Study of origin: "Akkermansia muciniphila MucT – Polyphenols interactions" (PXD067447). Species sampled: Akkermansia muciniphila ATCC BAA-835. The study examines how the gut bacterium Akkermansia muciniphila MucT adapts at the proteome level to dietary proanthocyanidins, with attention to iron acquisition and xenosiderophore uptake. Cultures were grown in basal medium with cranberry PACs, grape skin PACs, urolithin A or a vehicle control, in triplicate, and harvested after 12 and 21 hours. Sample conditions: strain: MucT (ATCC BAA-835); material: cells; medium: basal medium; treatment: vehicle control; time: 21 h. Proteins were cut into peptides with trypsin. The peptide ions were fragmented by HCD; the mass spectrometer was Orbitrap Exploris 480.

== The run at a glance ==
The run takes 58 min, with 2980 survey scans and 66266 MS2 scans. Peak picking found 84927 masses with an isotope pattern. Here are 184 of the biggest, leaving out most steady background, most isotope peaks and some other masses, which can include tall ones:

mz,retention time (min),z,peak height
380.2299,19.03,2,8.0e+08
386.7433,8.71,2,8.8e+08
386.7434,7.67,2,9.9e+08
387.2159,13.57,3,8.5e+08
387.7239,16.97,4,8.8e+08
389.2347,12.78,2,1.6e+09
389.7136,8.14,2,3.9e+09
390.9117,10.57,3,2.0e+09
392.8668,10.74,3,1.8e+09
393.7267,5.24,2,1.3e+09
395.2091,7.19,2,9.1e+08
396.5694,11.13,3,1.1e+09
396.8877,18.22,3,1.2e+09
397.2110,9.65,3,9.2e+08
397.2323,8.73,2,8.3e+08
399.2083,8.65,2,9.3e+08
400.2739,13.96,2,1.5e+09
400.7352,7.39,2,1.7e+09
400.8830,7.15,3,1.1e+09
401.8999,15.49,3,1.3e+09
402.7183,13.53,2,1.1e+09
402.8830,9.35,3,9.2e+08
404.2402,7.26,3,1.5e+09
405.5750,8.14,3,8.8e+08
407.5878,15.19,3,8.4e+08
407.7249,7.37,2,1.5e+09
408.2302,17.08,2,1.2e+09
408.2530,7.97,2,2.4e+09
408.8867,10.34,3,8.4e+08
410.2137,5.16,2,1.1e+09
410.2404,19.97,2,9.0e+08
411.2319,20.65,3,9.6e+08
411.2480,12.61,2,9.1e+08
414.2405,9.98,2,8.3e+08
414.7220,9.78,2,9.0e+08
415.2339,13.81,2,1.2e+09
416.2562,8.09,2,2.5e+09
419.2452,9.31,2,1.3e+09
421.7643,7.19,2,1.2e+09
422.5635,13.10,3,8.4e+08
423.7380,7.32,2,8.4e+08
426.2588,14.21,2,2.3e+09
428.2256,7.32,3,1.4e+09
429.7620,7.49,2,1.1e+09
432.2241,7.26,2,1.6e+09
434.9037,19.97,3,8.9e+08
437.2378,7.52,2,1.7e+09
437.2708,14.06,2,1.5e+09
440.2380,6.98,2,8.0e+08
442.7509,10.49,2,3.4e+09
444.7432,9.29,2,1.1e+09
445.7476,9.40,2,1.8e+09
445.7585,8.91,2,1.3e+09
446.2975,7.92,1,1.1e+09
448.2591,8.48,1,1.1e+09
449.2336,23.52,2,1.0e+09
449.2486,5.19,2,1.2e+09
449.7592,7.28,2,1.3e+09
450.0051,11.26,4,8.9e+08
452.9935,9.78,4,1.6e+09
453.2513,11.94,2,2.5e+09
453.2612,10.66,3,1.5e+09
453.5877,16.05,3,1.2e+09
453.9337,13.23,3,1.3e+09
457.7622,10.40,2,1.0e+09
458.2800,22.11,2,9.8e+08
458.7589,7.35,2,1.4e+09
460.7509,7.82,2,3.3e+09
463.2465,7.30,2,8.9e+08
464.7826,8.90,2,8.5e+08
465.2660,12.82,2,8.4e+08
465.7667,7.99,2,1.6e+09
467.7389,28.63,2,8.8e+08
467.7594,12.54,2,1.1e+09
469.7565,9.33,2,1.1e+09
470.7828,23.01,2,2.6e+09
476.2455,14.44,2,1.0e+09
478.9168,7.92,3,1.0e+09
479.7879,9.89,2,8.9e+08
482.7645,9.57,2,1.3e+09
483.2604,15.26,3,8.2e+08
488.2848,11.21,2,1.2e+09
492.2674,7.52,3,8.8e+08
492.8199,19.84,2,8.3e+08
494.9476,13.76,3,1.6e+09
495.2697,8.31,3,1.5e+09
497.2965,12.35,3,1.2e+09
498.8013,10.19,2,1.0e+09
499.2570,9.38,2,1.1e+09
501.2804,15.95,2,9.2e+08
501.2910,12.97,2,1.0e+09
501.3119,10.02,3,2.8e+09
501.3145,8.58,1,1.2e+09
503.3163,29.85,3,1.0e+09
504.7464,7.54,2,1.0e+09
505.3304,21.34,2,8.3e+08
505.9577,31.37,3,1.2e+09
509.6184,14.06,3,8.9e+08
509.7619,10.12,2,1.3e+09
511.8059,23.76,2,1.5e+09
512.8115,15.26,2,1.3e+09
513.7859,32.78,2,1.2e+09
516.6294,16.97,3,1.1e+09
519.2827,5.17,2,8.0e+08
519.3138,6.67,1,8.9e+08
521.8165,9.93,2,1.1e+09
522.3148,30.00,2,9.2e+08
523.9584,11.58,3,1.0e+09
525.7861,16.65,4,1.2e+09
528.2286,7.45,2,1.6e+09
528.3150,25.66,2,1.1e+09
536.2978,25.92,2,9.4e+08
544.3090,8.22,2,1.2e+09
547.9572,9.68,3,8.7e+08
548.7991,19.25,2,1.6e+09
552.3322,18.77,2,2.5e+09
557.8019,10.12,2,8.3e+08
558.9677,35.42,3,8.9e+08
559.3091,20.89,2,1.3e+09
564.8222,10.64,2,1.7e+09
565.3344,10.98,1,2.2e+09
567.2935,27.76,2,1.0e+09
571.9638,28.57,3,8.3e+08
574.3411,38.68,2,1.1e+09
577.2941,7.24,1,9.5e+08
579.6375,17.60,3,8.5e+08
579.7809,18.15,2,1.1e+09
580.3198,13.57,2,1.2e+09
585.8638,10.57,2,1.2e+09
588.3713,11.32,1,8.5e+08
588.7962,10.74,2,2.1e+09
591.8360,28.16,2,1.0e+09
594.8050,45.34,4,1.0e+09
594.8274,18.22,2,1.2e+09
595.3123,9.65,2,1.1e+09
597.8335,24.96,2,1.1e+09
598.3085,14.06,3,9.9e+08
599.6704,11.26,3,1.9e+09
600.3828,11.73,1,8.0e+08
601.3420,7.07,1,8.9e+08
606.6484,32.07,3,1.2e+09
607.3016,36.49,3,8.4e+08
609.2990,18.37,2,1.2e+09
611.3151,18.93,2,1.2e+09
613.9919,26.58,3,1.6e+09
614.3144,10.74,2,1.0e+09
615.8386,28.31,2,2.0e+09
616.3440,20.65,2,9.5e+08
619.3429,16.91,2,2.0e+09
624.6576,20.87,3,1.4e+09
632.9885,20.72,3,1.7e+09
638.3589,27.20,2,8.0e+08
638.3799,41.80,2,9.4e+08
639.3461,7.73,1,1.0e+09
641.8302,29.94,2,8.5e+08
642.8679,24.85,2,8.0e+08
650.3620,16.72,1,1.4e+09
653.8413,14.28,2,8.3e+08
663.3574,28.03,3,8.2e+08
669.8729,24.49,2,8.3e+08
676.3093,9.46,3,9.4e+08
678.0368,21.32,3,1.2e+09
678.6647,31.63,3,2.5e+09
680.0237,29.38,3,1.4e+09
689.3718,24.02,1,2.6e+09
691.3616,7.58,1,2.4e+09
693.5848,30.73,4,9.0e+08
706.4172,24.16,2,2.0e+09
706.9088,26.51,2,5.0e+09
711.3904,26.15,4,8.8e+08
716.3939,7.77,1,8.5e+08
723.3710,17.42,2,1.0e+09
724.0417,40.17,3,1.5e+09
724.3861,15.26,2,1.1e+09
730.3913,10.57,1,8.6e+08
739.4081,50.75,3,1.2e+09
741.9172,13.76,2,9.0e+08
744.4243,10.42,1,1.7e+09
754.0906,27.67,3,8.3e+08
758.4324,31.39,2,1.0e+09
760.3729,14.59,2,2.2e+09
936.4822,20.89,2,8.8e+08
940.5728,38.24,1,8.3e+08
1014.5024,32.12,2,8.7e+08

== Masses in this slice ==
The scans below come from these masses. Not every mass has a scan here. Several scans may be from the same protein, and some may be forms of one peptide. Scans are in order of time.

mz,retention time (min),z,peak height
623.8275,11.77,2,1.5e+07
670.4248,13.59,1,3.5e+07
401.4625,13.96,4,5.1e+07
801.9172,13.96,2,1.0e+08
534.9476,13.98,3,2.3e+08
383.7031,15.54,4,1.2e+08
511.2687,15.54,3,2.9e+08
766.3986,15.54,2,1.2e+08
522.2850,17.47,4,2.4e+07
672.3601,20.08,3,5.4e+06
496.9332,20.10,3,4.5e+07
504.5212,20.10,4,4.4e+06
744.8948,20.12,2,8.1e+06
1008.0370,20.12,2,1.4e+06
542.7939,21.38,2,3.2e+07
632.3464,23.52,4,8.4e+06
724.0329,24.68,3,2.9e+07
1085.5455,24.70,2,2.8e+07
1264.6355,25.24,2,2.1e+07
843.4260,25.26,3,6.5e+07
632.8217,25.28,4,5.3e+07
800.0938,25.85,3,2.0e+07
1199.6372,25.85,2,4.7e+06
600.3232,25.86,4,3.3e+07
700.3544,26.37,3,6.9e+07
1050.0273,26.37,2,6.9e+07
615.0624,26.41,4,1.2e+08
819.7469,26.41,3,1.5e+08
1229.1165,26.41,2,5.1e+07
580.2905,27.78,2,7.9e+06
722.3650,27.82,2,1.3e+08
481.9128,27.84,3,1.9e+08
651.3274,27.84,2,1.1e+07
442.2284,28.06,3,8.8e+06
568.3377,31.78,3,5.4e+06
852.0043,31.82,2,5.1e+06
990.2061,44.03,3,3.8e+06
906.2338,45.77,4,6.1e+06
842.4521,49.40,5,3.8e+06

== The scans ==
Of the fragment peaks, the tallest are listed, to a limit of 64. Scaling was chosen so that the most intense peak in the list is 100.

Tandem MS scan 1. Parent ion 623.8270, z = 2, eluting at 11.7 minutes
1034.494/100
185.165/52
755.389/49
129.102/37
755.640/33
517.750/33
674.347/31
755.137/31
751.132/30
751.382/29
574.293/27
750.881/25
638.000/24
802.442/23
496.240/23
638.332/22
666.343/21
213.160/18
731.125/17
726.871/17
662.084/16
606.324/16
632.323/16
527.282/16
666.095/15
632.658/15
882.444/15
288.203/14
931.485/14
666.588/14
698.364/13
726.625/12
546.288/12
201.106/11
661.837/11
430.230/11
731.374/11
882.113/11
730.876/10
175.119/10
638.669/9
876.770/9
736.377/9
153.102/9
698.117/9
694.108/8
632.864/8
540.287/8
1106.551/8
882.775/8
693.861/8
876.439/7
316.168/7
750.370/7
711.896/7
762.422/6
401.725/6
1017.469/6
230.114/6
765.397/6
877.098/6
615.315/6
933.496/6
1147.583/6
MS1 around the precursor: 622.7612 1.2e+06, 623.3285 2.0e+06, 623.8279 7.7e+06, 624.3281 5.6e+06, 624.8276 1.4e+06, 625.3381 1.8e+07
Assignment: VICEKQEELR
Conf.: toss-up, 50%
Competing matches: VLCEKQEELR - toss-up, 50%
These differ only by I and L, which have the same mass.
Matched peaks (first sequence): y1 at 175.12; y2 at 288.20; y4 at 546.29; y5 at 674.35; y6 at 802.44; y6 2+ at 401.73; y7 at 931.49; y8 at 1034.49; y8 2+ at 517.75; y9 at 1147.58; y9 2+ at 574.29; b2 at 213.16; b3 at 316.17; y8-NH3 at 1017.47; a2 at 185.17; p-NH3 2+ at 615.32

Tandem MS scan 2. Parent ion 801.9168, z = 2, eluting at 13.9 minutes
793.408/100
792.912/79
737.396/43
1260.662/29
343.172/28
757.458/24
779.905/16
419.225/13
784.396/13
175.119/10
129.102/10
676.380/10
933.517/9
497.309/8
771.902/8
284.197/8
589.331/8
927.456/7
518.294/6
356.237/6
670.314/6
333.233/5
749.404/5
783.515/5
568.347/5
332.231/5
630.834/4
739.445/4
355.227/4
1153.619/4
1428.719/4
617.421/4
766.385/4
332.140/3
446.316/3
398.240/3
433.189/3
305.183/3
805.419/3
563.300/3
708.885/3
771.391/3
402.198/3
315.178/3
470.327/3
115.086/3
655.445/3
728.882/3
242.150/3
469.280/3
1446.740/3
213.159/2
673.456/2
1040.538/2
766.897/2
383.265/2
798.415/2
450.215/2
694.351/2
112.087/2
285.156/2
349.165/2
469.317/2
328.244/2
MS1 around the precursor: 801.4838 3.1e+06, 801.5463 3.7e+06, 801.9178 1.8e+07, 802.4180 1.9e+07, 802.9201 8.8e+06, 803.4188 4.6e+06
Assignment: EGRPTEKEILTC[Propionamide]R
Conf.: very likely, 90%
Matched peaks: y1 at 175.12; y2 at 349.17; y3 at 450.22; y4 at 563.30; y5 at 676.38; y6 at 805.42; y7 at 933.52; y10 at 1260.66; y10 2+ at 630.83; y11 2+ at 708.89; y12 2+ at 737.40; b3 at 343.17; b6 at 670.31; b7 at 798.42; b8 at 927.46; b9 at 1040.54; b10 at 1153.62; b12 at 1428.72; y2-NH3 at 332.14; y3-NH3 at 433.19; y12-NH3 2+ at 728.88; a3 at 315.18; p-H2O 2+ at 792.91; p-NH3 2+ at 793.41; imm. R-NH3 at 112.09

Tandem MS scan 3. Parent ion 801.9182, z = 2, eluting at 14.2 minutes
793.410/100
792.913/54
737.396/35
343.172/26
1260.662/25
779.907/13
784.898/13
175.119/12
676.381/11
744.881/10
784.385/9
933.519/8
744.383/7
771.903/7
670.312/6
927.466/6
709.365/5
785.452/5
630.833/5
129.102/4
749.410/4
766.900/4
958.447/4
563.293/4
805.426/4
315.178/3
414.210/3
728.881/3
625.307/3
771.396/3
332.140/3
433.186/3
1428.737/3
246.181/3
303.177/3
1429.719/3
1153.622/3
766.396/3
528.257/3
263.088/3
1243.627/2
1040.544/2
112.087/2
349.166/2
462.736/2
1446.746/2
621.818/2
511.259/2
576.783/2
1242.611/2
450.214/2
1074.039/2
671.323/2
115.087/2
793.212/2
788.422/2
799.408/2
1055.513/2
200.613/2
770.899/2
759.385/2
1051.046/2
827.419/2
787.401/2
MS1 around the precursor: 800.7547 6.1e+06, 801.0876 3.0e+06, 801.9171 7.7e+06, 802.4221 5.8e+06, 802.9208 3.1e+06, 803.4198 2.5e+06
Same precursor as scan 2 and at about the same time. The peaks in common include that scan's y3, y4, y5, y6, y7, y10, y10 2+ and y12 2+.
Assignment: EGRPTEKEILTC[Propionamide]R
Conf.: very likely, 90%
Matched peaks: y1 at 175.12; y2 at 349.17; y3 at 450.21; y4 at 563.29; y5 at 676.38; y6 at 805.43; y7 at 933.52; y10 at 1260.66; y10 2+ at 630.83; y12 2+ at 737.40; b3 at 343.17; b6 at 670.31; b9 at 1040.54; b10 at 1153.62; y2-NH3 at 332.14; y3-NH3 at 433.19; y10-NH3 at 1243.63; y12-NH3 2+ at 728.88; a3 at 315.18; p-H2O 2+ at 792.91; p-NH3 2+ at 793.41; imm. R-NH3 at 112.09

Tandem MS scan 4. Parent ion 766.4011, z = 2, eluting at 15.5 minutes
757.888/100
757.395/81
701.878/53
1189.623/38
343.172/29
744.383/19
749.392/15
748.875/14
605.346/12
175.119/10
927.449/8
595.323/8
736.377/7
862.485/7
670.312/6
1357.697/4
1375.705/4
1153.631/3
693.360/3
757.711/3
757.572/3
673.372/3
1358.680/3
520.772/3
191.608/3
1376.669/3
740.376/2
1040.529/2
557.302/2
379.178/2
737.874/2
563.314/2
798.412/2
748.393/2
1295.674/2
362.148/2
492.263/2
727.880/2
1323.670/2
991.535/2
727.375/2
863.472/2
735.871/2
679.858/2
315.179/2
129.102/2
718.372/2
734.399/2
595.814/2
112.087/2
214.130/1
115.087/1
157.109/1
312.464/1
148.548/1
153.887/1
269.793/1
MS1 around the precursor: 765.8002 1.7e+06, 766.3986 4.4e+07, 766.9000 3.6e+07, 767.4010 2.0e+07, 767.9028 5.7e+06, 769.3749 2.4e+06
Compared with scan 2, the neutral mass is about 71.03 Da lighter. Shared peaks include that scan's b3, b6, b7, b8, b9, b10 and y1. Moved by the same mass: that scan's b12 to 1357.70, y3 to 379.18, y4 to 492.26, y5 to 605.35, y6 to 734.40.
Assignment: EGRPTEKEILTCR
Conf.: near certain, 99%
Matched peaks: y1 at 175.12; y3 at 379.18; y4 at 492.26; y5 at 605.35; y6 at 734.40; y7 at 862.49; y8 at 991.54; y10 at 1189.62; y10 2+ at 595.32; y11 2+ at 673.37; y12 2+ at 701.88; b3 at 343.17; b6 at 670.31; b7 at 798.41; b8 at 927.45; b9 at 1040.53; b9 2+ at 520.77; b10 at 1153.63; b12 at 1357.70; y1-H2O at 157.11; y3-NH3 at 362.15; y12-NH3 2+ at 693.36; a3 at 315.18; p-H2O 2+ at 757.40; p-NH3 2+ at 757.89; internal GR at 214.13; imm. R-NH3 at 112.09

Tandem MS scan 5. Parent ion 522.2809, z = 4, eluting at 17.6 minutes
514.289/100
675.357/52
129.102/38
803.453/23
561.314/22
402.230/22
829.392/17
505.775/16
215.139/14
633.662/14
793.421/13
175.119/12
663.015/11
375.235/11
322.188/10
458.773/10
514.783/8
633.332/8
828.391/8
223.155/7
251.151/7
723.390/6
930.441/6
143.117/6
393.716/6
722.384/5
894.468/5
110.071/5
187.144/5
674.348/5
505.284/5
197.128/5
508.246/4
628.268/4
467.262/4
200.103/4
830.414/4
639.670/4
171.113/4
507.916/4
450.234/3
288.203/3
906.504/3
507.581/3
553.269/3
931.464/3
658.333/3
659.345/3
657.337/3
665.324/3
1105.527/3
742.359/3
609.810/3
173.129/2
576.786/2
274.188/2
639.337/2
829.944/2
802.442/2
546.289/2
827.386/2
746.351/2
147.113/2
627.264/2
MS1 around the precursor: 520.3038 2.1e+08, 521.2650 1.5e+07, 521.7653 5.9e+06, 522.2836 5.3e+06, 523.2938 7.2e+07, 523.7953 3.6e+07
Assignment: VAQENVKVIC[Propionamide]EKQEELR
Conf.: toss-up, 40%
Matched peaks: y1 at 175.12; y2 at 288.20; y4 at 546.29; y5 at 674.35; y6 at 802.44; y8 at 1105.53; y8 2+ at 553.27; y9 2+ at 609.81; y10 2+ at 659.35; y11 2+ at 723.39; y13 2+ at 829.94; y14 2+ at 894.47; y15 3+ at 639.34; y16 3+ at 663.02; b2 at 171.11; a2 at 143.12; y15 3+ isotope at 639.67

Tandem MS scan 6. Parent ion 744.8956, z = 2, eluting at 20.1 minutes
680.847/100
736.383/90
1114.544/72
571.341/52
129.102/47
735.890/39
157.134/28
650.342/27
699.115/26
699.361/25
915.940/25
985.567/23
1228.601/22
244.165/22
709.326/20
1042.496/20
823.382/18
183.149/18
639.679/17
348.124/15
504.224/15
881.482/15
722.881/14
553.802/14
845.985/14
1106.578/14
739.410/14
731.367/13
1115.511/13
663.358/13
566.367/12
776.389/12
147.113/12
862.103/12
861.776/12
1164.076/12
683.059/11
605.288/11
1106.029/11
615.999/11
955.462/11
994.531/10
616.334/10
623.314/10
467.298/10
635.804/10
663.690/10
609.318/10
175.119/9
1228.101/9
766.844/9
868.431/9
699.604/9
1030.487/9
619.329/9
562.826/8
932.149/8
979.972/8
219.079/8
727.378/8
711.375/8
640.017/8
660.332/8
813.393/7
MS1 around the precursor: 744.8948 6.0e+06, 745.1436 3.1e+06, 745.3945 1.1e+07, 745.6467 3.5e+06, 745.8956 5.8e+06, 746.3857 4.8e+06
Assignment: MTDRPLRPMFPK
Conf.: very likely, 90%
Matched peaks: y1 at 147.11; y2 at 244.17; y5 at 619.33; y8 at 985.57; y9 2+ at 571.34; b3 at 348.12; b4 at 504.22; b10 2+ at 623.31; y1-H2O at 129.10; y9-NH3 2+ at 562.83; b10-NH3 at 1228.60; p-H2O 2+ at 735.89; p-NH3 2+ at 736.38

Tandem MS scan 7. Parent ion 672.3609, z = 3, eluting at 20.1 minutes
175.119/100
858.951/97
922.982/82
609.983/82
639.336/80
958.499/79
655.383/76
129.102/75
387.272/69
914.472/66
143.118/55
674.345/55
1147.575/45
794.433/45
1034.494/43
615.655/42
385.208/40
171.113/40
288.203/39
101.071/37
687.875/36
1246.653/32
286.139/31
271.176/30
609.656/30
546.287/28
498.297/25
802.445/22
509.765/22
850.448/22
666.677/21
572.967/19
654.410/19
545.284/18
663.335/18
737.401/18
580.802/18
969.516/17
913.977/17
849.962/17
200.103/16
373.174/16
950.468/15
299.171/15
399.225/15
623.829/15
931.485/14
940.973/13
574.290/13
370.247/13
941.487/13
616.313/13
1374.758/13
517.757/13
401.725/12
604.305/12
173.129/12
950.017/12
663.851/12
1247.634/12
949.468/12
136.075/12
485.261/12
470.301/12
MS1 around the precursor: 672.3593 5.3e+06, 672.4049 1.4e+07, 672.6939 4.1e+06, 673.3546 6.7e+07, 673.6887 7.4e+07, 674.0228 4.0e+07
Assignment: VAQENVKVICEKQEELR
Conf.: near certain, 99%
Matched peaks: y1 at 175.12; y2 at 288.20; y4 at 546.29; y5 at 674.35; y6 at 802.45; y6 2+ at 401.73; y7 at 931.49; y8 at 1034.49; y8 2+ at 517.76; y9 at 1147.58; y9 2+ at 574.29; y10 at 1246.65; y10 2+ at 623.83; y11 at 1374.76; y11 2+ at 687.88; y12 2+ at 737.40; y13 2+ at 794.43; y14 2+ at 858.95; y14 3+ at 572.97; y15 2+ at 922.98; y15 3+ at 615.66; y16 2+ at 958.50; y16 3+ at 639.34; b2 at 171.11; b3 at 299.17; b7 2+ at 385.21; y14-NH3 2+ at 850.45; y15-H2O 2+ at 913.98; a2 at 143.12; a3 at 271.18; p-NH3 3+ at 666.68; internal AQ at 200.10; imm. Q at 101.07

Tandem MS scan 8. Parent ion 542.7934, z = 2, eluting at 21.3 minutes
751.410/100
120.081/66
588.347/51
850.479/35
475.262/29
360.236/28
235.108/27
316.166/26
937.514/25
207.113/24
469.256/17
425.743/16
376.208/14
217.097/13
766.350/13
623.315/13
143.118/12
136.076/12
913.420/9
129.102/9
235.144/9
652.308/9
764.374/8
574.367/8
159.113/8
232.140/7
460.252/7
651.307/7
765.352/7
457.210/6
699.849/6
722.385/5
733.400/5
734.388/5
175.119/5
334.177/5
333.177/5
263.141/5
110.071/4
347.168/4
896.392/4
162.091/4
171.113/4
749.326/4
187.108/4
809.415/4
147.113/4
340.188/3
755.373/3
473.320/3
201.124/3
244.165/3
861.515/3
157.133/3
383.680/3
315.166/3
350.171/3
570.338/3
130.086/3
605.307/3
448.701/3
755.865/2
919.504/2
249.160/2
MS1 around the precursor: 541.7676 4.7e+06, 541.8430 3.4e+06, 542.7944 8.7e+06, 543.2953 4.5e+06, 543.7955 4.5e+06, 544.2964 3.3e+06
Assignment: FSVYLDGRK
Conf.: near certain, 99%
Matched peaks: y1 at 147.11; y3 at 360.24; y4 at 475.26; y5 at 588.35; y6 at 751.41; y6 2+ at 376.21; y7 at 850.48; y7 2+ at 425.74; y8 at 937.51; y8 2+ at 469.26; b2 at 235.11; b3 at 334.18; y1-H2O at 129.10; y1-NH3 at 130.09; y5-H2O at 570.34; y6-H2O at 733.40; y6-NH3 at 734.39; y8-H2O at 919.50; y8-H2O 2+ at 460.25; b2-H2O at 217.10; b3-H2O at 316.17; a2 at 207.11; internal SV-CO at 159.11; internal SV at 187.11; internal VY-CO at 235.14; internal VY at 263.14; internal SVY at 350.17; imm. F at 120.08; imm. Y at 136.08

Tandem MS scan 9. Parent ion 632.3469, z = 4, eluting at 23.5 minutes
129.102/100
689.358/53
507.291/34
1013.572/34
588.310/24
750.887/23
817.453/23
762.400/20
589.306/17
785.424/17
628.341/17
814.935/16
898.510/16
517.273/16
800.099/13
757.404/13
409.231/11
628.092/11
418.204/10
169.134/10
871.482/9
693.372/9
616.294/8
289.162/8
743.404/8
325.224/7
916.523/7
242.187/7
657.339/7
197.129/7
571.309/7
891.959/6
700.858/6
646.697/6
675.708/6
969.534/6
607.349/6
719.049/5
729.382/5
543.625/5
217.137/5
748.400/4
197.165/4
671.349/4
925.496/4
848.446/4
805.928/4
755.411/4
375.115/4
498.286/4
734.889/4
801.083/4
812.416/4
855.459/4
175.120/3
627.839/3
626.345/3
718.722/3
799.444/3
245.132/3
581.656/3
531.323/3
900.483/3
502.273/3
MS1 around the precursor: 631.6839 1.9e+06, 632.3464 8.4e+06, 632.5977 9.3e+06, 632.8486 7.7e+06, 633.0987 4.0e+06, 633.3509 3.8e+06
Assignment: KLMESPVLKDGDSIPVKTAVEGGR
Conf.: near certain, 99%
Matched peaks: y1 at 175.12; y3 at 289.16; y4 at 418.20; y5 at 517.27; y6 at 588.31; y7 at 689.36; y8 at 817.45; y8 2+ at 409.23; y9 at 916.52; y10 at 1013.57; y10 2+ at 507.29; y12 2+ at 607.35; y14 2+ at 693.37; y15 2+ at 750.89; y16 2+ at 814.94; y16 3+ at 543.63; y17 2+ at 871.48; y19 2+ at 969.53; y19 3+ at 646.70; y20 3+ at 675.71; y21 3+ at 718.72; y22 3+ at 762.40; y23 3+ at 800.10; b2 at 242.19; b4 at 502.27; b5 at 589.31; b7 at 785.42; b8 at 898.51; b12 2+ at 657.34; b13 2+ at 700.86; b14 2+ at 757.40; b15 2+ at 805.93; b16 2+ at 855.46; y7-H2O at 671.35; y8-H2O at 799.44; y10-H2O 2+ at 498.29; b14-H2O 2+ at 748.40; p-H2O 4+ at 627.84; p-NH3 4+ at 628.09; internal PV-CO at 169.13; internal PV at 197.13; internal LM-CO at 217.14; internal LM at 245.13; internal PVK at 325.22; internal DGDS at 375.12; p-NH3 4+ isotope at 628.34

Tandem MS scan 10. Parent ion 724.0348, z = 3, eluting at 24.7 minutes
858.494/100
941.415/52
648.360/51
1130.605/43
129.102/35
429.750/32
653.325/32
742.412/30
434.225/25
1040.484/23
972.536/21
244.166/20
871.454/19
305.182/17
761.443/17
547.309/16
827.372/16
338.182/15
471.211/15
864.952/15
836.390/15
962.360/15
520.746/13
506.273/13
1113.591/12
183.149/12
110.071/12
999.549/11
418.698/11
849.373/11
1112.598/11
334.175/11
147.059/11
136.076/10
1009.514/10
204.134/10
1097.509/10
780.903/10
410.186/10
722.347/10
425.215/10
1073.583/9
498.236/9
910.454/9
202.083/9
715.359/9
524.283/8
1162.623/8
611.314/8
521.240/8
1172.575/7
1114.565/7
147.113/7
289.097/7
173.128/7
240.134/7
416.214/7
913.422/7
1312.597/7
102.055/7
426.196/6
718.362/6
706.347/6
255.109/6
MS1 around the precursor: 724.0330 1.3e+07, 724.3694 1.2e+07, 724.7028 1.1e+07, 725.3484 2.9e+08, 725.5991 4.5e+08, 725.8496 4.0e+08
Assignment: SIHSVEC[Propionamide]NVGTNPITIETGK
Conf.: very likely, 90%
Matched peaks: y1 at 147.11; y2 at 204.13; y3 at 305.18; y4 at 434.23; y5 at 547.31; y6 at 648.36; y7 at 761.44; y8 at 858.49; y8 2+ at 429.75; y9 at 972.54; y10 at 1073.58; y11 at 1130.61; b3 at 338.18; b4 at 425.22; b5 at 524.28; b6 at 653.33; b7 at 827.37; b8 at 941.42; b8 2+ at 471.21; b9 at 1040.48; b9 2+ at 520.75; b10 at 1097.51; b12 at 1312.60; y1-H2O at 129.10; y4-H2O at 416.21; y11-H2O at 1112.60; b5-H2O at 506.27; a2 at 173.13; a8 at 913.42; p-NH3 3+ at 718.36; internal C[Propionamide]N at 289.10; imm. E at 102.06; imm. H at 110.07

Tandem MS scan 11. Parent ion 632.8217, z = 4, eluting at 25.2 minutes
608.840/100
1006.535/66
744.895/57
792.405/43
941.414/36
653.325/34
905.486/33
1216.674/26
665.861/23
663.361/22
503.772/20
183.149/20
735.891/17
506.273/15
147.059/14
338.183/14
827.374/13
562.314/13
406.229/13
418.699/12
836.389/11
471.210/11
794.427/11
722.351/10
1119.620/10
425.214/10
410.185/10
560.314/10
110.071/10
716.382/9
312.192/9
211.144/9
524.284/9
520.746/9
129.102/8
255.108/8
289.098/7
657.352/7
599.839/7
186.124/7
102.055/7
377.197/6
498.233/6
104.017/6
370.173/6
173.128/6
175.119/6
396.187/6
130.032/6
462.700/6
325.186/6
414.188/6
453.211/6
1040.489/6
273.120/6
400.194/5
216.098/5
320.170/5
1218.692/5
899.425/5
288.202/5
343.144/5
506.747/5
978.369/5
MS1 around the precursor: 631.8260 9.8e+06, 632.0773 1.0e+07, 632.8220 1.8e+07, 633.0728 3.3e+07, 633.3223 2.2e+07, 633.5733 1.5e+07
Compared with scan 10, the neutral mass is about 358.18 Da heavier. Shared peaks include that scan's b4, b5, b6, b7, b8, b8 2+, b9 and b9 2+. Shifted by that mass: that scan's y2 to 562.31 (y5 here), y3 to 663.36 (y6 here), y4 to 792.41 (y7 here), y5 to 905.49 (y8 here), y6 to 1006.54 (y9 here).
Assignment: SIHSVEC[Propionamide]NVGTNPITIETGKMAR
Conf.: very likely, 90%
Matched peaks: y1 at 175.12; y3 at 377.20; y5 at 562.31; y6 at 663.36; y7 at 792.41; y8 at 905.49; y9 at 1006.54; y9 2+ at 503.77; y10 at 1119.62; y10 2+ at 560.31; y11 at 1216.67; y11 2+ at 608.84; y11 3+ at 406.23; y12 2+ at 665.86; y13 2+ at 716.38; y14 2+ at 744.90; y15 2+ at 794.43; b3 at 338.18; b4 at 425.21; b5 at 524.28; b6 at 653.33; b7 at 827.37; b7 2+ at 414.19; b8 at 941.41; b8 2+ at 471.21; b9 at 1040.49; b9 2+ at 520.75; y11-H2O 2+ at 599.84; y12-NH3 2+ at 657.35; y14-H2O 2+ at 735.89; b3-H2O at 320.17; b5-H2O at 506.27; b8-NH3 2+ at 462.70; a2 at 173.13; internal PI-CO at 183.15; internal GK at 186.12; internal PI at 211.14; internal TN at 216.10; internal GTN-H2O at 255.11; internal GTN at 273.12; internal C[Propionamide]N at 289.10; internal PIT at 312.19; internal NPI at 325.19; internal GTNP at 370.17; internal HSVE at 453.21; imm. E at 102.06; imm. H at 110.07

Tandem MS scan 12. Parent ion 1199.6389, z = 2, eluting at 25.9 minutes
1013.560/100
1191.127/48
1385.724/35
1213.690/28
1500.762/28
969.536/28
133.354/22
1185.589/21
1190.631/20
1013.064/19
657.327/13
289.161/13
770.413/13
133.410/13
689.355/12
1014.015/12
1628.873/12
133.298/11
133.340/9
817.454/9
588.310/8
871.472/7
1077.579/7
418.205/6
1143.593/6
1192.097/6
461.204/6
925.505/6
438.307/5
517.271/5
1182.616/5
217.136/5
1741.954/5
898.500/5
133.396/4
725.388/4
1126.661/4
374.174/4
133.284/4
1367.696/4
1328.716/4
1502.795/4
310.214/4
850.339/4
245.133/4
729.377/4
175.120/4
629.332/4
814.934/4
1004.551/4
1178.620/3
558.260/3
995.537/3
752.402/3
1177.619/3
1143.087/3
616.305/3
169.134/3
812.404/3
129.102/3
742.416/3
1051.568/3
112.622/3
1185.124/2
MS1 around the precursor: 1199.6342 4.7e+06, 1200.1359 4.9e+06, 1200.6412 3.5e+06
Against scan 9, the neutral mass is about 128.10 Da lighter. Recurring here: that scan's y5, y6, y7, y8, y10, y16 2+, y17 2+ and y19 2+. Shifted by that mass: that scan's b4 to 374.17 (b3 here), b5 to 461.20 (b4 here), b7 to 657.33 (b6 here), b8 to 770.41 (b7 here).
Assignment: LMESPVLKDGDSIPVKTAVEGGR
Conf.: near certain, 99%
Matched peaks: y1 at 175.12; y3 at 289.16; y4 at 418.21; y5 at 517.27; y6 at 588.31; y7 at 689.36; y8 at 817.45; y10 at 1013.56; y11 at 1126.66; y12 at 1213.69; y13 at 1328.72; y15 at 1500.76; y16 at 1628.87; y16 2+ at 814.93; y17 at 1741.95; y17 2+ at 871.47; y19 2+ at 969.54; y20 2+ at 1013.06; y21 2+ at 1077.58; y22 2+ at 1143.09; b2 at 245.13; b3 at 374.17; b4 at 461.20; b5 at 558.26; b6 at 657.33; b7 at 770.41; b8 at 898.50; b11 at 1185.59; b13 at 1385.72; y20-NH3 2+ at 1004.55; b7-H2O at 752.40; b9-H2O at 995.54; b13-H2O at 1367.70; a2 at 217.14; a6 at 629.33; a7 at 742.42; p-H2O 2+ at 1190.63; p-NH3 2+ at 1191.13; internal PVL at 310.21; internal PVLK at 438.31; y22 2+ isotope at 1143.59

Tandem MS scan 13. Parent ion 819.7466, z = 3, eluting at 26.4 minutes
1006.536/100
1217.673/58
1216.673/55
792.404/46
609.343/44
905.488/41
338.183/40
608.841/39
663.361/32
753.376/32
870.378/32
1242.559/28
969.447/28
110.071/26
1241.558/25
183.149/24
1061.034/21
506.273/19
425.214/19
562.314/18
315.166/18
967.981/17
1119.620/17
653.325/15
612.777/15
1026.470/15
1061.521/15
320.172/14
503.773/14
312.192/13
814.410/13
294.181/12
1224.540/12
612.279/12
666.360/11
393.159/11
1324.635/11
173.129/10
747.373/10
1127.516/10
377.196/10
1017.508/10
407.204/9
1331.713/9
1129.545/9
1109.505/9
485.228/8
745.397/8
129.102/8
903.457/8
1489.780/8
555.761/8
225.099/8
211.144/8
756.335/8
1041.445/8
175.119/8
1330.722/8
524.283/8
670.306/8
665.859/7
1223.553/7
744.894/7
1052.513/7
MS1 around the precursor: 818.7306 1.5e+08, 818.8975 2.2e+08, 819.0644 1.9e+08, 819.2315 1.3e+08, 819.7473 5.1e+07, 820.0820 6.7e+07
Against scan 11, this peptide measures about 71.04 Da lighter. The peaks in common include scan 11's y8, y9, y9 2+, y10, y11, y11 2+, y12 2+ and y14 2+. Moved by the same mass, divided by the ion's charge: scan 11's b7 to 756.34, b8 to 870.38, b9 to 969.45, b9 2+ to 485.23.
Assignment: SIHSVECNVGTNPITIETGKMAR
Conf.: near certain, 99%
Matched peaks: y1 at 175.12; y3 at 377.20; y5 at 562.31; y6 at 663.36; y7 at 792.40; y8 at 905.49; y9 at 1006.54; y9 2+ at 503.77; y10 at 1119.62; y11 at 1216.67; y11 2+ at 608.84; y12 at 1330.72; y12 2+ at 665.86; y14 2+ at 744.89; b3 at 338.18; b4 at 425.21; b5 at 524.28; b6 at 653.33; b7 at 756.34; b8 at 870.38; b9 at 969.45; b9 2+ at 485.23; b10 at 1026.47; b11 at 1127.52; b12 at 1241.56; b3-H2O at 320.17; b4-H2O at 407.20; b5-H2O at 506.27; b11-H2O at 1109.51; b12-H2O at 1223.55; b12-NH3 at 1224.54; b12-H2O 2+ at 612.28; a2 at 173.13; internal PI-CO at 183.15; internal PI at 211.14; internal HS at 225.10; internal PIT-H2O at 294.18; internal PIT at 312.19; imm. H at 110.07; y11 2+ isotope at 609.34; b12-H2O 2+ isotope at 612.78; y12 2+ isotope at 666.36; y14 2+ isotope at 745.40; y11 isotope at 1217.67; b12 isotope at 1242.56

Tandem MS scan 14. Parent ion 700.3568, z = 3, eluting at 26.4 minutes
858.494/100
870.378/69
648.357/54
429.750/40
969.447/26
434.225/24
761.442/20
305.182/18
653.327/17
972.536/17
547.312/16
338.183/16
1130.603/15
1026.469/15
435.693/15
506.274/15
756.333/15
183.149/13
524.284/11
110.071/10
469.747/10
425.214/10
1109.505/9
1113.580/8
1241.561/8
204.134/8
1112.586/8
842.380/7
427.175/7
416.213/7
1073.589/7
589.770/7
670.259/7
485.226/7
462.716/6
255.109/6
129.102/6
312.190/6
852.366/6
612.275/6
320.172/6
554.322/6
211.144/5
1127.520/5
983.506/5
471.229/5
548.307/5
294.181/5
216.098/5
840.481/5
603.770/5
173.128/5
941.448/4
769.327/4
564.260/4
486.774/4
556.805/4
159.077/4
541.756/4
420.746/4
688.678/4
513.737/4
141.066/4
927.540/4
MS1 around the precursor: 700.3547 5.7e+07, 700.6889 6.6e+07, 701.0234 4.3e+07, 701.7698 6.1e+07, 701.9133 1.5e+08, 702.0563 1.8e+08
Against scan 10, the neutral mass is about 71.03 Da lighter. Recurring here: scan 10's y5, y6, y7, y8, y8 2+, y9, y10 and y11. Moved by the same mass, divided by the ion's charge: that scan's b7 to 756.33, b8 to 870.38, b8 2+ to 435.69, b9 to 969.45, b9 2+ to 485.23.
Assignment: SIHSVECNVGTNPITIETGK
Conf.: near certain, 99%
Matched peaks: y2 at 204.13; y3 at 305.18; y4 at 434.23; y5 at 547.31; y6 at 648.36; y7 at 761.44; y8 at 858.49; y8 2+ at 429.75; y9 at 972.54; y9 2+ at 486.77; y10 at 1073.59; y11 at 1130.60; b3 at 338.18; b4 at 425.21; b5 at 524.28; b6 at 653.33; b7 at 756.33; b8 at 870.38; b8 2+ at 435.69; b9 at 969.45; b9 2+ at 485.23; b10 at 1026.47; b10 2+ at 513.74; b11 at 1127.52; b11 2+ at 564.26; b12 at 1241.56; y1-H2O at 129.10; y4-H2O at 416.21; y8-H2O at 840.48; y8-H2O 2+ at 420.75; y11-H2O at 1112.59; y11-NH3 at 1113.58; y11-H2O 2+ at 556.81; y18-NH3 2+ at 941.45; b3-H2O at 320.17; b5-H2O at 506.27; b8-H2O at 852.37; b8-NH3 2+ at 427.18; b11-H2O at 1109.51; b12-H2O 2+ at 612.28; a2 at 173.13; a8 at 842.38; internal GT-H2O at 141.07; internal GT at 159.08; internal PI-CO at 183.15; internal PI at 211.14; internal TN at 216.10; internal PIT-H2O at 294.18; internal PIT at 312.19; internal PITIE at 554.32; imm. H at 110.07

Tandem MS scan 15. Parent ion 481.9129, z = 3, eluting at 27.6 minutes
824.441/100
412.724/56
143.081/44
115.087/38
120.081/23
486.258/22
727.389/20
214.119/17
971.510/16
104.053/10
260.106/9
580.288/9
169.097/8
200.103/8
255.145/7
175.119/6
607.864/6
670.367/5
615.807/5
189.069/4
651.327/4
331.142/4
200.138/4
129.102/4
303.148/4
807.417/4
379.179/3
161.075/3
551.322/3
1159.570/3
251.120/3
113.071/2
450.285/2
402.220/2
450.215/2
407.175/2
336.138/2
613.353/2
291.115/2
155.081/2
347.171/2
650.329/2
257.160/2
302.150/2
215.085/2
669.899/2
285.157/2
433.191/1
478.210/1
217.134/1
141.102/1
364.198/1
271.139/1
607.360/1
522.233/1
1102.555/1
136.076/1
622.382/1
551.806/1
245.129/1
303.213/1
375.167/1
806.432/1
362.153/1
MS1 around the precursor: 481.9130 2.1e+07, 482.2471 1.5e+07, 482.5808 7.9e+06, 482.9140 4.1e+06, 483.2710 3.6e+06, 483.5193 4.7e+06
Assignment: AAAAGMFPGGYFKR
Conf.: near certain, 99%
Matched peaks: y1 at 175.12; y2 at 303.21; y3 at 450.29; y5 at 670.37; y6 at 727.39; y6 2+ at 364.20; y7 at 824.44; y7 2+ at 412.72; y8 at 971.51; y8 2+ at 486.26; y9 at 1102.56; y10 at 1159.57; y10 2+ at 580.29; y11 2+ at 615.81; y12 2+ at 651.33; b2 at 143.08; b3 at 214.12; b4 at 285.16; y3-NH3 2+ at 217.13; y7-NH3 at 807.42; a2 at 115.09; a4 at 257.16; internal PG at 155.08; internal GM-CO at 161.08; internal GM at 189.07; internal AAG at 200.10; internal FP at 245.13; internal AGM at 260.11; internal AAAG at 271.14; internal FPG at 302.15; internal AAGM at 331.14; internal GMF at 336.14; internal PGGY at 375.17; internal AGMF at 407.18; internal GMFP at 433.19; internal PGGYF at 522.23; internal PGGYFK at 650.33; imm. M at 104.05; imm. F at 120.08; imm. Y at 136.08

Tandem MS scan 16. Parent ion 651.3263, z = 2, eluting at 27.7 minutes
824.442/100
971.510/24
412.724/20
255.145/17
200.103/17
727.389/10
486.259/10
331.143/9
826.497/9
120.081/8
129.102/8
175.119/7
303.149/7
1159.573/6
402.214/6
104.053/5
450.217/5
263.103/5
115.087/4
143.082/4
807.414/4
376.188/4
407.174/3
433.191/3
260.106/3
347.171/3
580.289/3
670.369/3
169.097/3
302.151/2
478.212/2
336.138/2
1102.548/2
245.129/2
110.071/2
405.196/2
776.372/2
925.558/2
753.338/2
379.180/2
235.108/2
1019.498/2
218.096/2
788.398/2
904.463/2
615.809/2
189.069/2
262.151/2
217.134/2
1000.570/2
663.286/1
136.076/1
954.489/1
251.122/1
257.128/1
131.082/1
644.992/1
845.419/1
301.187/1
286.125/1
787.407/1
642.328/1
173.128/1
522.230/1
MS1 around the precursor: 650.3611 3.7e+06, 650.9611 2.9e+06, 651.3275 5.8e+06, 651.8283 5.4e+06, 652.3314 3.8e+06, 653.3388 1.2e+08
Compared with scan 15, the neutral mass is about 142.08 Da lighter. The two peak together, so the shorter may have broken off the longer in the ion source. Recurring here: scan 15's y7, y7 2+, y8, y8 2+, y9, y10, y10 2+ and y11 2+.
Assignment: AAGMFPGGYFKR
Conf.: near certain, 99%
Matched peaks: y1 at 175.12; y5 at 670.37; y6 at 727.39; y7 at 824.44; y7 2+ at 412.72; y8 at 971.51; y8 2+ at 486.26; y9 at 1102.55; y10 at 1159.57; y10 2+ at 580.29; y11 2+ at 615.81; b2 at 143.08; b3 at 200.10; b4 at 331.14; b5 at 478.21; y7-NH3 at 807.41; y8-NH3 at 954.49; a2 at 115.09; a4 at 303.15; a5 at 450.22; p-H2O 2+ at 642.33; internal GM at 189.07; internal FP-CO at 217.13; internal FP at 245.13; internal AGM at 260.11; internal FPG at 302.15; internal GMF at 336.14; internal AGMF at 407.17; internal GMFP at 433.19; imm. M at 104.05; imm. F at 120.08; imm. Y at 136.08

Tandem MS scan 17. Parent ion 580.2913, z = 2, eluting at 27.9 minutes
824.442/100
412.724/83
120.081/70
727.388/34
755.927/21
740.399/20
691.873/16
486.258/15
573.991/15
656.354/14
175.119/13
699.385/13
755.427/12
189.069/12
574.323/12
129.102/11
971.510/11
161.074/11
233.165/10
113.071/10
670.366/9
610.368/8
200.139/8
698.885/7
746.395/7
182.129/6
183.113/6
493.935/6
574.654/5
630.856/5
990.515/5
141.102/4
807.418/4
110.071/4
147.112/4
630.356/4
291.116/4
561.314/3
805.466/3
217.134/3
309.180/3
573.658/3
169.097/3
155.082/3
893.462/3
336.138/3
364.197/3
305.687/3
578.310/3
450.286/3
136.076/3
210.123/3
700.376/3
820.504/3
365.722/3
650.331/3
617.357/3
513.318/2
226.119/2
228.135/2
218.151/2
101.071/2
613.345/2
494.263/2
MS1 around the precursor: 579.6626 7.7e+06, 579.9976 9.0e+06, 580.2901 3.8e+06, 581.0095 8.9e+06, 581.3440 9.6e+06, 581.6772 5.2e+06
Compared with scan 16, the neutral mass is about 142.07 Da lighter. The peaks in common include that scan's y1, y5, y6, y7, y7 2+, y8 and y8 2+. Shifted by that mass: scan 16's b4 to 189.07 (b2 here), b5 to 336.14 (b3 here).
Assignment: GMFPGGYFKR
Conf.: near certain, 99%
Matched peaks: y1 at 175.12; y3 at 450.29; y4 at 613.35; y5 at 670.37; y6 at 727.39; y6 2+ at 364.20; y7 at 824.44; y7 2+ at 412.72; y8 at 971.51; y8 2+ at 486.26; b2 at 189.07; b3 at 336.14; y7-NH3 at 807.42; a2 at 161.07; internal PG at 155.08; internal PGGYFK at 650.33; imm. F at 120.08; imm. Y at 136.08

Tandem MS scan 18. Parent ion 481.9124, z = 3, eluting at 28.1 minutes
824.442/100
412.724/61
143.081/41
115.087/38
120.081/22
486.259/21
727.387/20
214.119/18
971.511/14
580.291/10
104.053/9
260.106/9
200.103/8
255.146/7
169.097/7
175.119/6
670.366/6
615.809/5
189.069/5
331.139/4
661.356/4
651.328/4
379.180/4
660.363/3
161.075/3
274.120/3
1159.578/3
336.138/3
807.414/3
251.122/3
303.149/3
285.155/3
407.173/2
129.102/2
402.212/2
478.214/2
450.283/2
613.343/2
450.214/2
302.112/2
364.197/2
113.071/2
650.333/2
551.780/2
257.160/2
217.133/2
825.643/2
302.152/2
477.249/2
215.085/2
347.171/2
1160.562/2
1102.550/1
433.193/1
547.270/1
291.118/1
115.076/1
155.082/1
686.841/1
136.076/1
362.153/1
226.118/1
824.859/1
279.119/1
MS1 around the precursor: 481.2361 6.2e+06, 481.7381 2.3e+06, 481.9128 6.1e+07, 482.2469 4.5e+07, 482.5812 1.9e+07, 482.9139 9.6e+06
The same precursor as scan 15. Shared peaks include scan 15's y7 2+, y8, y8 2+, y9, y10, y10 2+, y11 2+ and y12 2+.
Assignment: AAAAGMFPGGYFKR
Conf.: near certain, 99%
Matched peaks: y1 at 175.12; y3 at 450.28; y4 at 613.34; y5 at 670.37; y6 at 727.39; y6 2+ at 364.20; y7 at 824.44; y7 2+ at 412.72; y8 at 971.51; y8 2+ at 486.26; y9 at 1102.55; y9 2+ at 551.78; y10 at 1159.58; y10 2+ at 580.29; y11 2+ at 615.81; y12 2+ at 651.33; y13 2+ at 686.84; b2 at 143.08; b3 at 214.12; b4 at 285.16; y3-NH3 2+ at 217.13; y7-NH3 at 807.41; a2 at 115.09; a4 at 257.16; internal PG at 155.08; internal GM-CO at 161.08; internal GM at 189.07; internal AAG at 200.10; internal MF-CO at 251.12; internal AGM at 260.11; internal MF at 279.12; internal FPG at 302.15; internal GMF at 336.14; internal AGMF at 407.17; internal GMFP at 433.19; internal PGGYFK at 650.33; imm. M at 104.05; imm. F at 120.08; imm. Y at 136.08

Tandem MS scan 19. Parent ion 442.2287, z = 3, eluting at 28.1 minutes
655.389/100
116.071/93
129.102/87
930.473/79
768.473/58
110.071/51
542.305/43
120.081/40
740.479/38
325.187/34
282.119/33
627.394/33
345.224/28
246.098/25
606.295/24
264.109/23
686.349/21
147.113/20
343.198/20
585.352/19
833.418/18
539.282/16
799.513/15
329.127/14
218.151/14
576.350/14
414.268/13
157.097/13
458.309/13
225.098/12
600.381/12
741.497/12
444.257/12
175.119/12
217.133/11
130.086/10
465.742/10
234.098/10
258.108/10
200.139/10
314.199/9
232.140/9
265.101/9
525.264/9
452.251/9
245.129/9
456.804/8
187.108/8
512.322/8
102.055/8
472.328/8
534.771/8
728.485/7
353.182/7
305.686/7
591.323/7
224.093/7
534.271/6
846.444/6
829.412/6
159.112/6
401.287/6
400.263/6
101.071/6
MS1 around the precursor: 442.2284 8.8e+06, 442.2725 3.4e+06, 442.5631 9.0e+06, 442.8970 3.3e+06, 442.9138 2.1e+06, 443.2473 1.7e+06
Assignment: LGSHPFFSSFAK
Conf.: near certain, 99%
Matched peaks: y1 at 147.11; y2 at 218.15; y4 at 452.25; y5 at 539.28; y6 at 686.35; y7 at 833.42; y8 at 930.47; y8 2+ at 465.74; y9 2+ at 534.27; y11 2+ at 606.30; y1-H2O at 129.10; y1-NH3 at 130.09; y2-H2O at 200.14; y9-H2O 2+ at 525.26; internal GSH-H2O at 264.11; internal GSH at 282.12; imm. H at 110.07; imm. F at 120.08; y9 2+ isotope at 534.77

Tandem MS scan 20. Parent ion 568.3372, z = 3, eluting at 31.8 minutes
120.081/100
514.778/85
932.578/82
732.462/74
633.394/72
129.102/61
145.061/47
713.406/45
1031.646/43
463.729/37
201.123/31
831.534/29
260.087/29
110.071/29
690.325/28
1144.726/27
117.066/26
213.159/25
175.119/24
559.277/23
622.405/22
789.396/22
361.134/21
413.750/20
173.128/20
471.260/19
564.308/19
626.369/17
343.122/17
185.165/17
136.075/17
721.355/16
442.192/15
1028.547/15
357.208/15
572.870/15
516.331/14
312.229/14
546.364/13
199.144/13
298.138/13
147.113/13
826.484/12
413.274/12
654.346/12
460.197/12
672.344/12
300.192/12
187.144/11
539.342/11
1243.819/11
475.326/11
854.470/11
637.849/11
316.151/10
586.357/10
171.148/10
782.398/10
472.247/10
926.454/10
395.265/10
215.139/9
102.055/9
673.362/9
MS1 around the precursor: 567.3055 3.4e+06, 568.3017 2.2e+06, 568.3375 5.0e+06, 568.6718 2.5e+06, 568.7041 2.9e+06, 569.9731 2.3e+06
Assignment: SGDTVVLVTVVSATKVK
Conf.: near certain, 99%
Matched peaks: y1 at 147.11; y4 at 475.33; y5 at 546.36; y6 at 633.39; y7 at 732.46; y8 at 831.53; y9 at 932.58; y10 at 1031.65; y10 2+ at 516.33; y11 at 1144.73; y11 2+ at 572.87; y12 at 1243.82; y12 2+ at 622.41; b2 at 145.06; b3 at 260.09; b4 at 361.13; b5 at 460.20; b6 at 559.28; y1-H2O at 129.10; b4-H2O at 343.12; b5-H2O at 442.19; b7-H2O at 654.35; b9-H2O at 854.47; a2 at 117.07; internal VV-CO at 171.15; internal TV-CO at 173.13; internal VL-CO at 185.17; internal VV at 199.14; internal TV at 201.12; internal VL at 213.16; internal DTV-H2O at 298.14; internal TVV at 300.19; internal VVL at 312.23; internal DTV at 316.15; internal TVVL at 413.27

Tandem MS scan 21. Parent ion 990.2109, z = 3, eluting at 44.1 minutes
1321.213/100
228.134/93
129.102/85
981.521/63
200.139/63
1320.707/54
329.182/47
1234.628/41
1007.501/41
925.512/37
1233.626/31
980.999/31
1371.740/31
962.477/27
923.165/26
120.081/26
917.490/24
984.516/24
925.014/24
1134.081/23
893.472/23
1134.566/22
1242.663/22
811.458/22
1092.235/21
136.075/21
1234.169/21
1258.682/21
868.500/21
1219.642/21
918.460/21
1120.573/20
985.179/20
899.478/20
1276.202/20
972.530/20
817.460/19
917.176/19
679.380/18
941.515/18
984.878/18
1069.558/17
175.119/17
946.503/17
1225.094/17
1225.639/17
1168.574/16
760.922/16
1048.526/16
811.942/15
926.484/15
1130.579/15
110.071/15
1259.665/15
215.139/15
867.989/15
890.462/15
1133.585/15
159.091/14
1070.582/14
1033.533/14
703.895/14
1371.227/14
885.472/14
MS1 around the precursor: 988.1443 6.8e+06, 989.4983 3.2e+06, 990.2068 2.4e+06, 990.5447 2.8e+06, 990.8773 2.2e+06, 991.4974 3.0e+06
Assignment: NLTPEQLKGRLEELLNISSSNEKTAIA
Conf.: very likely, 90%
Matched peaks: y10 at 1007.50; y11 at 1120.57; y12 at 1234.63; y24 2+ at 1320.71; y25 2+ at 1371.23; b2 at 228.13; b3 at 329.18; b9 at 981.52; b14 2+ at 811.46; b15 2+ at 867.99; b16 2+ at 925.01; b22 2+ at 1233.63; b17-H2O 2+ at 972.53; a2 at 200.14; p-NH3 3+ at 984.52; b16 2+ isotope at 925.51; y24 2+ isotope at 1321.21; y25 2+ isotope at 1371.74

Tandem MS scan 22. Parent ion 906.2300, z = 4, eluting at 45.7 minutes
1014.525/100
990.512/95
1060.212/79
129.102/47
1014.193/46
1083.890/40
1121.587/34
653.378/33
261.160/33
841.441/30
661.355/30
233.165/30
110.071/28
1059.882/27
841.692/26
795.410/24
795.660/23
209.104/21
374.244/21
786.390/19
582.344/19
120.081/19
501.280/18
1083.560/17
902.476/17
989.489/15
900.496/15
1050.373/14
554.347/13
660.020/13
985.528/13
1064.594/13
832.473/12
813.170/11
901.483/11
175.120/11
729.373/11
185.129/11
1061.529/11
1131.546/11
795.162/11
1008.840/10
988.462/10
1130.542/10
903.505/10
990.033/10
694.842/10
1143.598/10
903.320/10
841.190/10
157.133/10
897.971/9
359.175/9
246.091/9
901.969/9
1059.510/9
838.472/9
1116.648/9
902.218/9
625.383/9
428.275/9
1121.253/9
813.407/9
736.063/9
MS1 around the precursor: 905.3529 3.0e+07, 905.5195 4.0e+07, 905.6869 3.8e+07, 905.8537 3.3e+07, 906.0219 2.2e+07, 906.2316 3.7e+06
Assignment: FILAHAPAVFAYDLDGRWKEFRADVGLPFGSR
Conf.: very likely, 90%
Matched peaks: y1 at 175.12; y8 at 832.47; y12 2+ at 661.36; y17 3+ at 660.02; y19 3+ at 736.06; y26 3+ at 990.51; y27 3+ at 1014.19; y28 3+ at 1059.88; y29 3+ at 1083.56; y30 3+ at 1121.25; y30 4+ at 841.19; b2 at 261.16; b3 at 374.24; b5 at 582.34; b6 at 653.38; a2 at 233.17; a5 at 554.35; a6 at 625.38; p-NH3 4+ at 901.97; imm. H at 110.07; imm. F at 120.08; y30 4+ isotope at 841.44; y30 4+ 2nd isotope at 841.69; p-NH3 4+ isotope at 902.22; p-NH3 4+ 2nd isotope at 902.48; y27 3+ isotope at 1014.53; y28 3+ isotope at 1060.21; y29 3+ isotope at 1083.89; y30 3+ isotope at 1121.59
Likely interfering peptide: NMITGAAQMDGAILVVAASDGPMPQTR [z=3] - b2 at 246.09; b3 at 359.18; y4 at 501.28; y6 at 729.37; y9 at 988.46

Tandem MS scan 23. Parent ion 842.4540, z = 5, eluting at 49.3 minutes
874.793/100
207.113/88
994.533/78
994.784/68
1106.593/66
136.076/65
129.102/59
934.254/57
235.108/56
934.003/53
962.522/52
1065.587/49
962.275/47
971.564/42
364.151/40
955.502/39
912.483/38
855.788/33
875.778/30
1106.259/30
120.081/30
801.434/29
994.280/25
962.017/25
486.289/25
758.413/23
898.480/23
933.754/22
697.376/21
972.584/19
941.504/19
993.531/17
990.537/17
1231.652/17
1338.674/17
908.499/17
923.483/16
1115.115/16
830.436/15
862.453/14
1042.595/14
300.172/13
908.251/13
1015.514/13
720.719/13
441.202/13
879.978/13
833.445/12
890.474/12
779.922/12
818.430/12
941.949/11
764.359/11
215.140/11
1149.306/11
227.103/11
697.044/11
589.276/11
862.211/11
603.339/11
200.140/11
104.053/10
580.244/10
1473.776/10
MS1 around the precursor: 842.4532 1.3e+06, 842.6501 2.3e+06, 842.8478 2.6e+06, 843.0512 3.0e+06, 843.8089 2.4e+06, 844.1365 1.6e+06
Assignment: AYELCLAKPELLEIGYEIAGDRIEEAIYAPSKVERQK
Conf.: very likely, 90%
Matched peaks: y8 at 971.56; y8 2+ at 486.29; y9 at 1042.60; y10 2+ at 603.34; y18 3+ at 697.04; y19 3+ at 720.72; y20 3+ at 758.41; y21 3+ at 801.43; y22 3+ at 855.79; y23 3+ at 874.79; y24 3+ at 912.48; y25 3+ at 955.50; y29 3+ at 1106.26; b2 at 235.11; b3 at 364.15; b5 at 580.24; b7 at 764.36; b11 at 1231.65; b13 at 1473.78; y1-H2O at 129.10; a2 at 207.11; imm. Y at 136.08; y18 3+ isotope at 697.38; y29 3+ isotope at 1106.59

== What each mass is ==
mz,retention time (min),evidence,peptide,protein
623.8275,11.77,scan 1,VICEKQEELR (I or L uncertain),pnp
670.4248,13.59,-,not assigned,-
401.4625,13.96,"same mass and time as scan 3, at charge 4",EGRPTEKEILTC[Propionamide]R,pnp
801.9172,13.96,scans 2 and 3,EGRPTEKEILTC[Propionamide]R,pnp
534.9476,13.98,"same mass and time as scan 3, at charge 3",EGRPTEKEILTC[Propionamide]R,pnp
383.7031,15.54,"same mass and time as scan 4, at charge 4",EGRPTEKEILTCR,pnp
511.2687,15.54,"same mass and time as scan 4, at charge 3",EGRPTEKEILTCR,pnp
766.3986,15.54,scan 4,EGRPTEKEILTCR,pnp
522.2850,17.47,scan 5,VAQENVKVIC[Propionamide]EKQEELR (only a guess),"pnp, if the peptide is right"
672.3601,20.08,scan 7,VAQENVKVICEKQEELR,pnp
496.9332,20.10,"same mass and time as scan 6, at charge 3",MTDRPLRPMFPK,pnp
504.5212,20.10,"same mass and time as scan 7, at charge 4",VAQENVKVICEKQEELR,pnp
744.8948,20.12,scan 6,MTDRPLRPMFPK,pnp
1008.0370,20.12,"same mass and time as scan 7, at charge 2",VAQENVKVICEKQEELR,pnp
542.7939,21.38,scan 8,FSVYLDGRK,Glycosyl hydrolase family 98 putative carbohydrate binding module (B2UKY7)
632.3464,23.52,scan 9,KLMESPVLKDGDSIPVKTAVEGGR,Glycosyl hydrolase family 98 putative carbohydrate binding module (B2UKY7)
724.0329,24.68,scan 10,SIHSVEC[Propionamide]NVGTNPITIETGK,pnp
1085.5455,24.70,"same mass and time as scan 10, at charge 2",SIHSVEC[Propionamide]NVGTNPITIETGK,pnp
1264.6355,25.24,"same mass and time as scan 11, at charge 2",SIHSVEC[Propionamide]NVGTNPITIETGKMAR,pnp
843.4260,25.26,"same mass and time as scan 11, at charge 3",SIHSVEC[Propionamide]NVGTNPITIETGKMAR,pnp
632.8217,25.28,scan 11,SIHSVEC[Propionamide]NVGTNPITIETGKMAR,pnp
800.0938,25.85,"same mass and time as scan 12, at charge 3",LMESPVLKDGDSIPVKTAVEGGR,Glycosyl hydrolase family 98 putative carbohydrate binding module (B2UKY7)
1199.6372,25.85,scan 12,LMESPVLKDGDSIPVKTAVEGGR,Glycosyl hydrolase family 98 putative carbohydrate binding module (B2UKY7)
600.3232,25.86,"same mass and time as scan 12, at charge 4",LMESPVLKDGDSIPVKTAVEGGR,Glycosyl hydrolase family 98 putative carbohydrate binding module (B2UKY7)
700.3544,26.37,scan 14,SIHSVECNVGTNPITIETGK,pnp
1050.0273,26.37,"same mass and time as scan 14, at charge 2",SIHSVECNVGTNPITIETGK,pnp
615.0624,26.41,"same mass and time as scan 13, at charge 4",SIHSVECNVGTNPITIETGKMAR,pnp
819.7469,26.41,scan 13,SIHSVECNVGTNPITIETGKMAR,pnp
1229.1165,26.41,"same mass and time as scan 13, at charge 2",SIHSVECNVGTNPITIETGKMAR,pnp
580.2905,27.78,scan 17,GMFPGGYFKR,pnp
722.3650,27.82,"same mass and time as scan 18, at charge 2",AAAAGMFPGGYFKR,pnp
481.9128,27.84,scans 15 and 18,AAAAGMFPGGYFKR,pnp
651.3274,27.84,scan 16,AAGMFPGGYFKR,pnp
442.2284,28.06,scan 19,LGSHPFFSSFAK,dacA
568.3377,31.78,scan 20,SGDTVVLVTVVSATKVK,pnp
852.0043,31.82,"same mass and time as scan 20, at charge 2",SGDTVVLVTVVSATKVK,pnp
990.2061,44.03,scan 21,NLTPEQLKGRLEELLNISSSNEKTAIA,dacA
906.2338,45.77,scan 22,FILAHAPAVFAYDLDGRWKEFRADVGLPFGSR,Glycosyl hydrolase family 98 putative carbohydrate binding module (B2UKY7)
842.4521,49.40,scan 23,AYELCLAKPELLEIGYEIAGDRIEEAIYAPSKVERQK,pnp

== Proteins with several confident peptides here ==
- Scans 1, 2, 3, 4, 6, 7, 10, 11, 13, 14, 15, 16, 17, 18, 20 and 23: 11 peptides of Polyribonucleotide nucleotidyltransferase (pnp, B2UNA9). These scans cover residues 2-24, 34-50, 66-104, 206-222 and 231-267 of its 714 residues. Scan 5 may belong here too.
- Scans 8, 9, 12 and 22: 4 peptides of Glycosyl hydrolase family 98 putative carbohydrate binding module (Amuc_1438, B2UKY7). These scans cover residues 545-576 and 581-612 of its 639 residues.
- Scans 19 and 21: 2 peptides of Diadenylate cyclase (dacA, B2UNC7). These scans cover residues 121-132 and 265-291 of its 291 residues.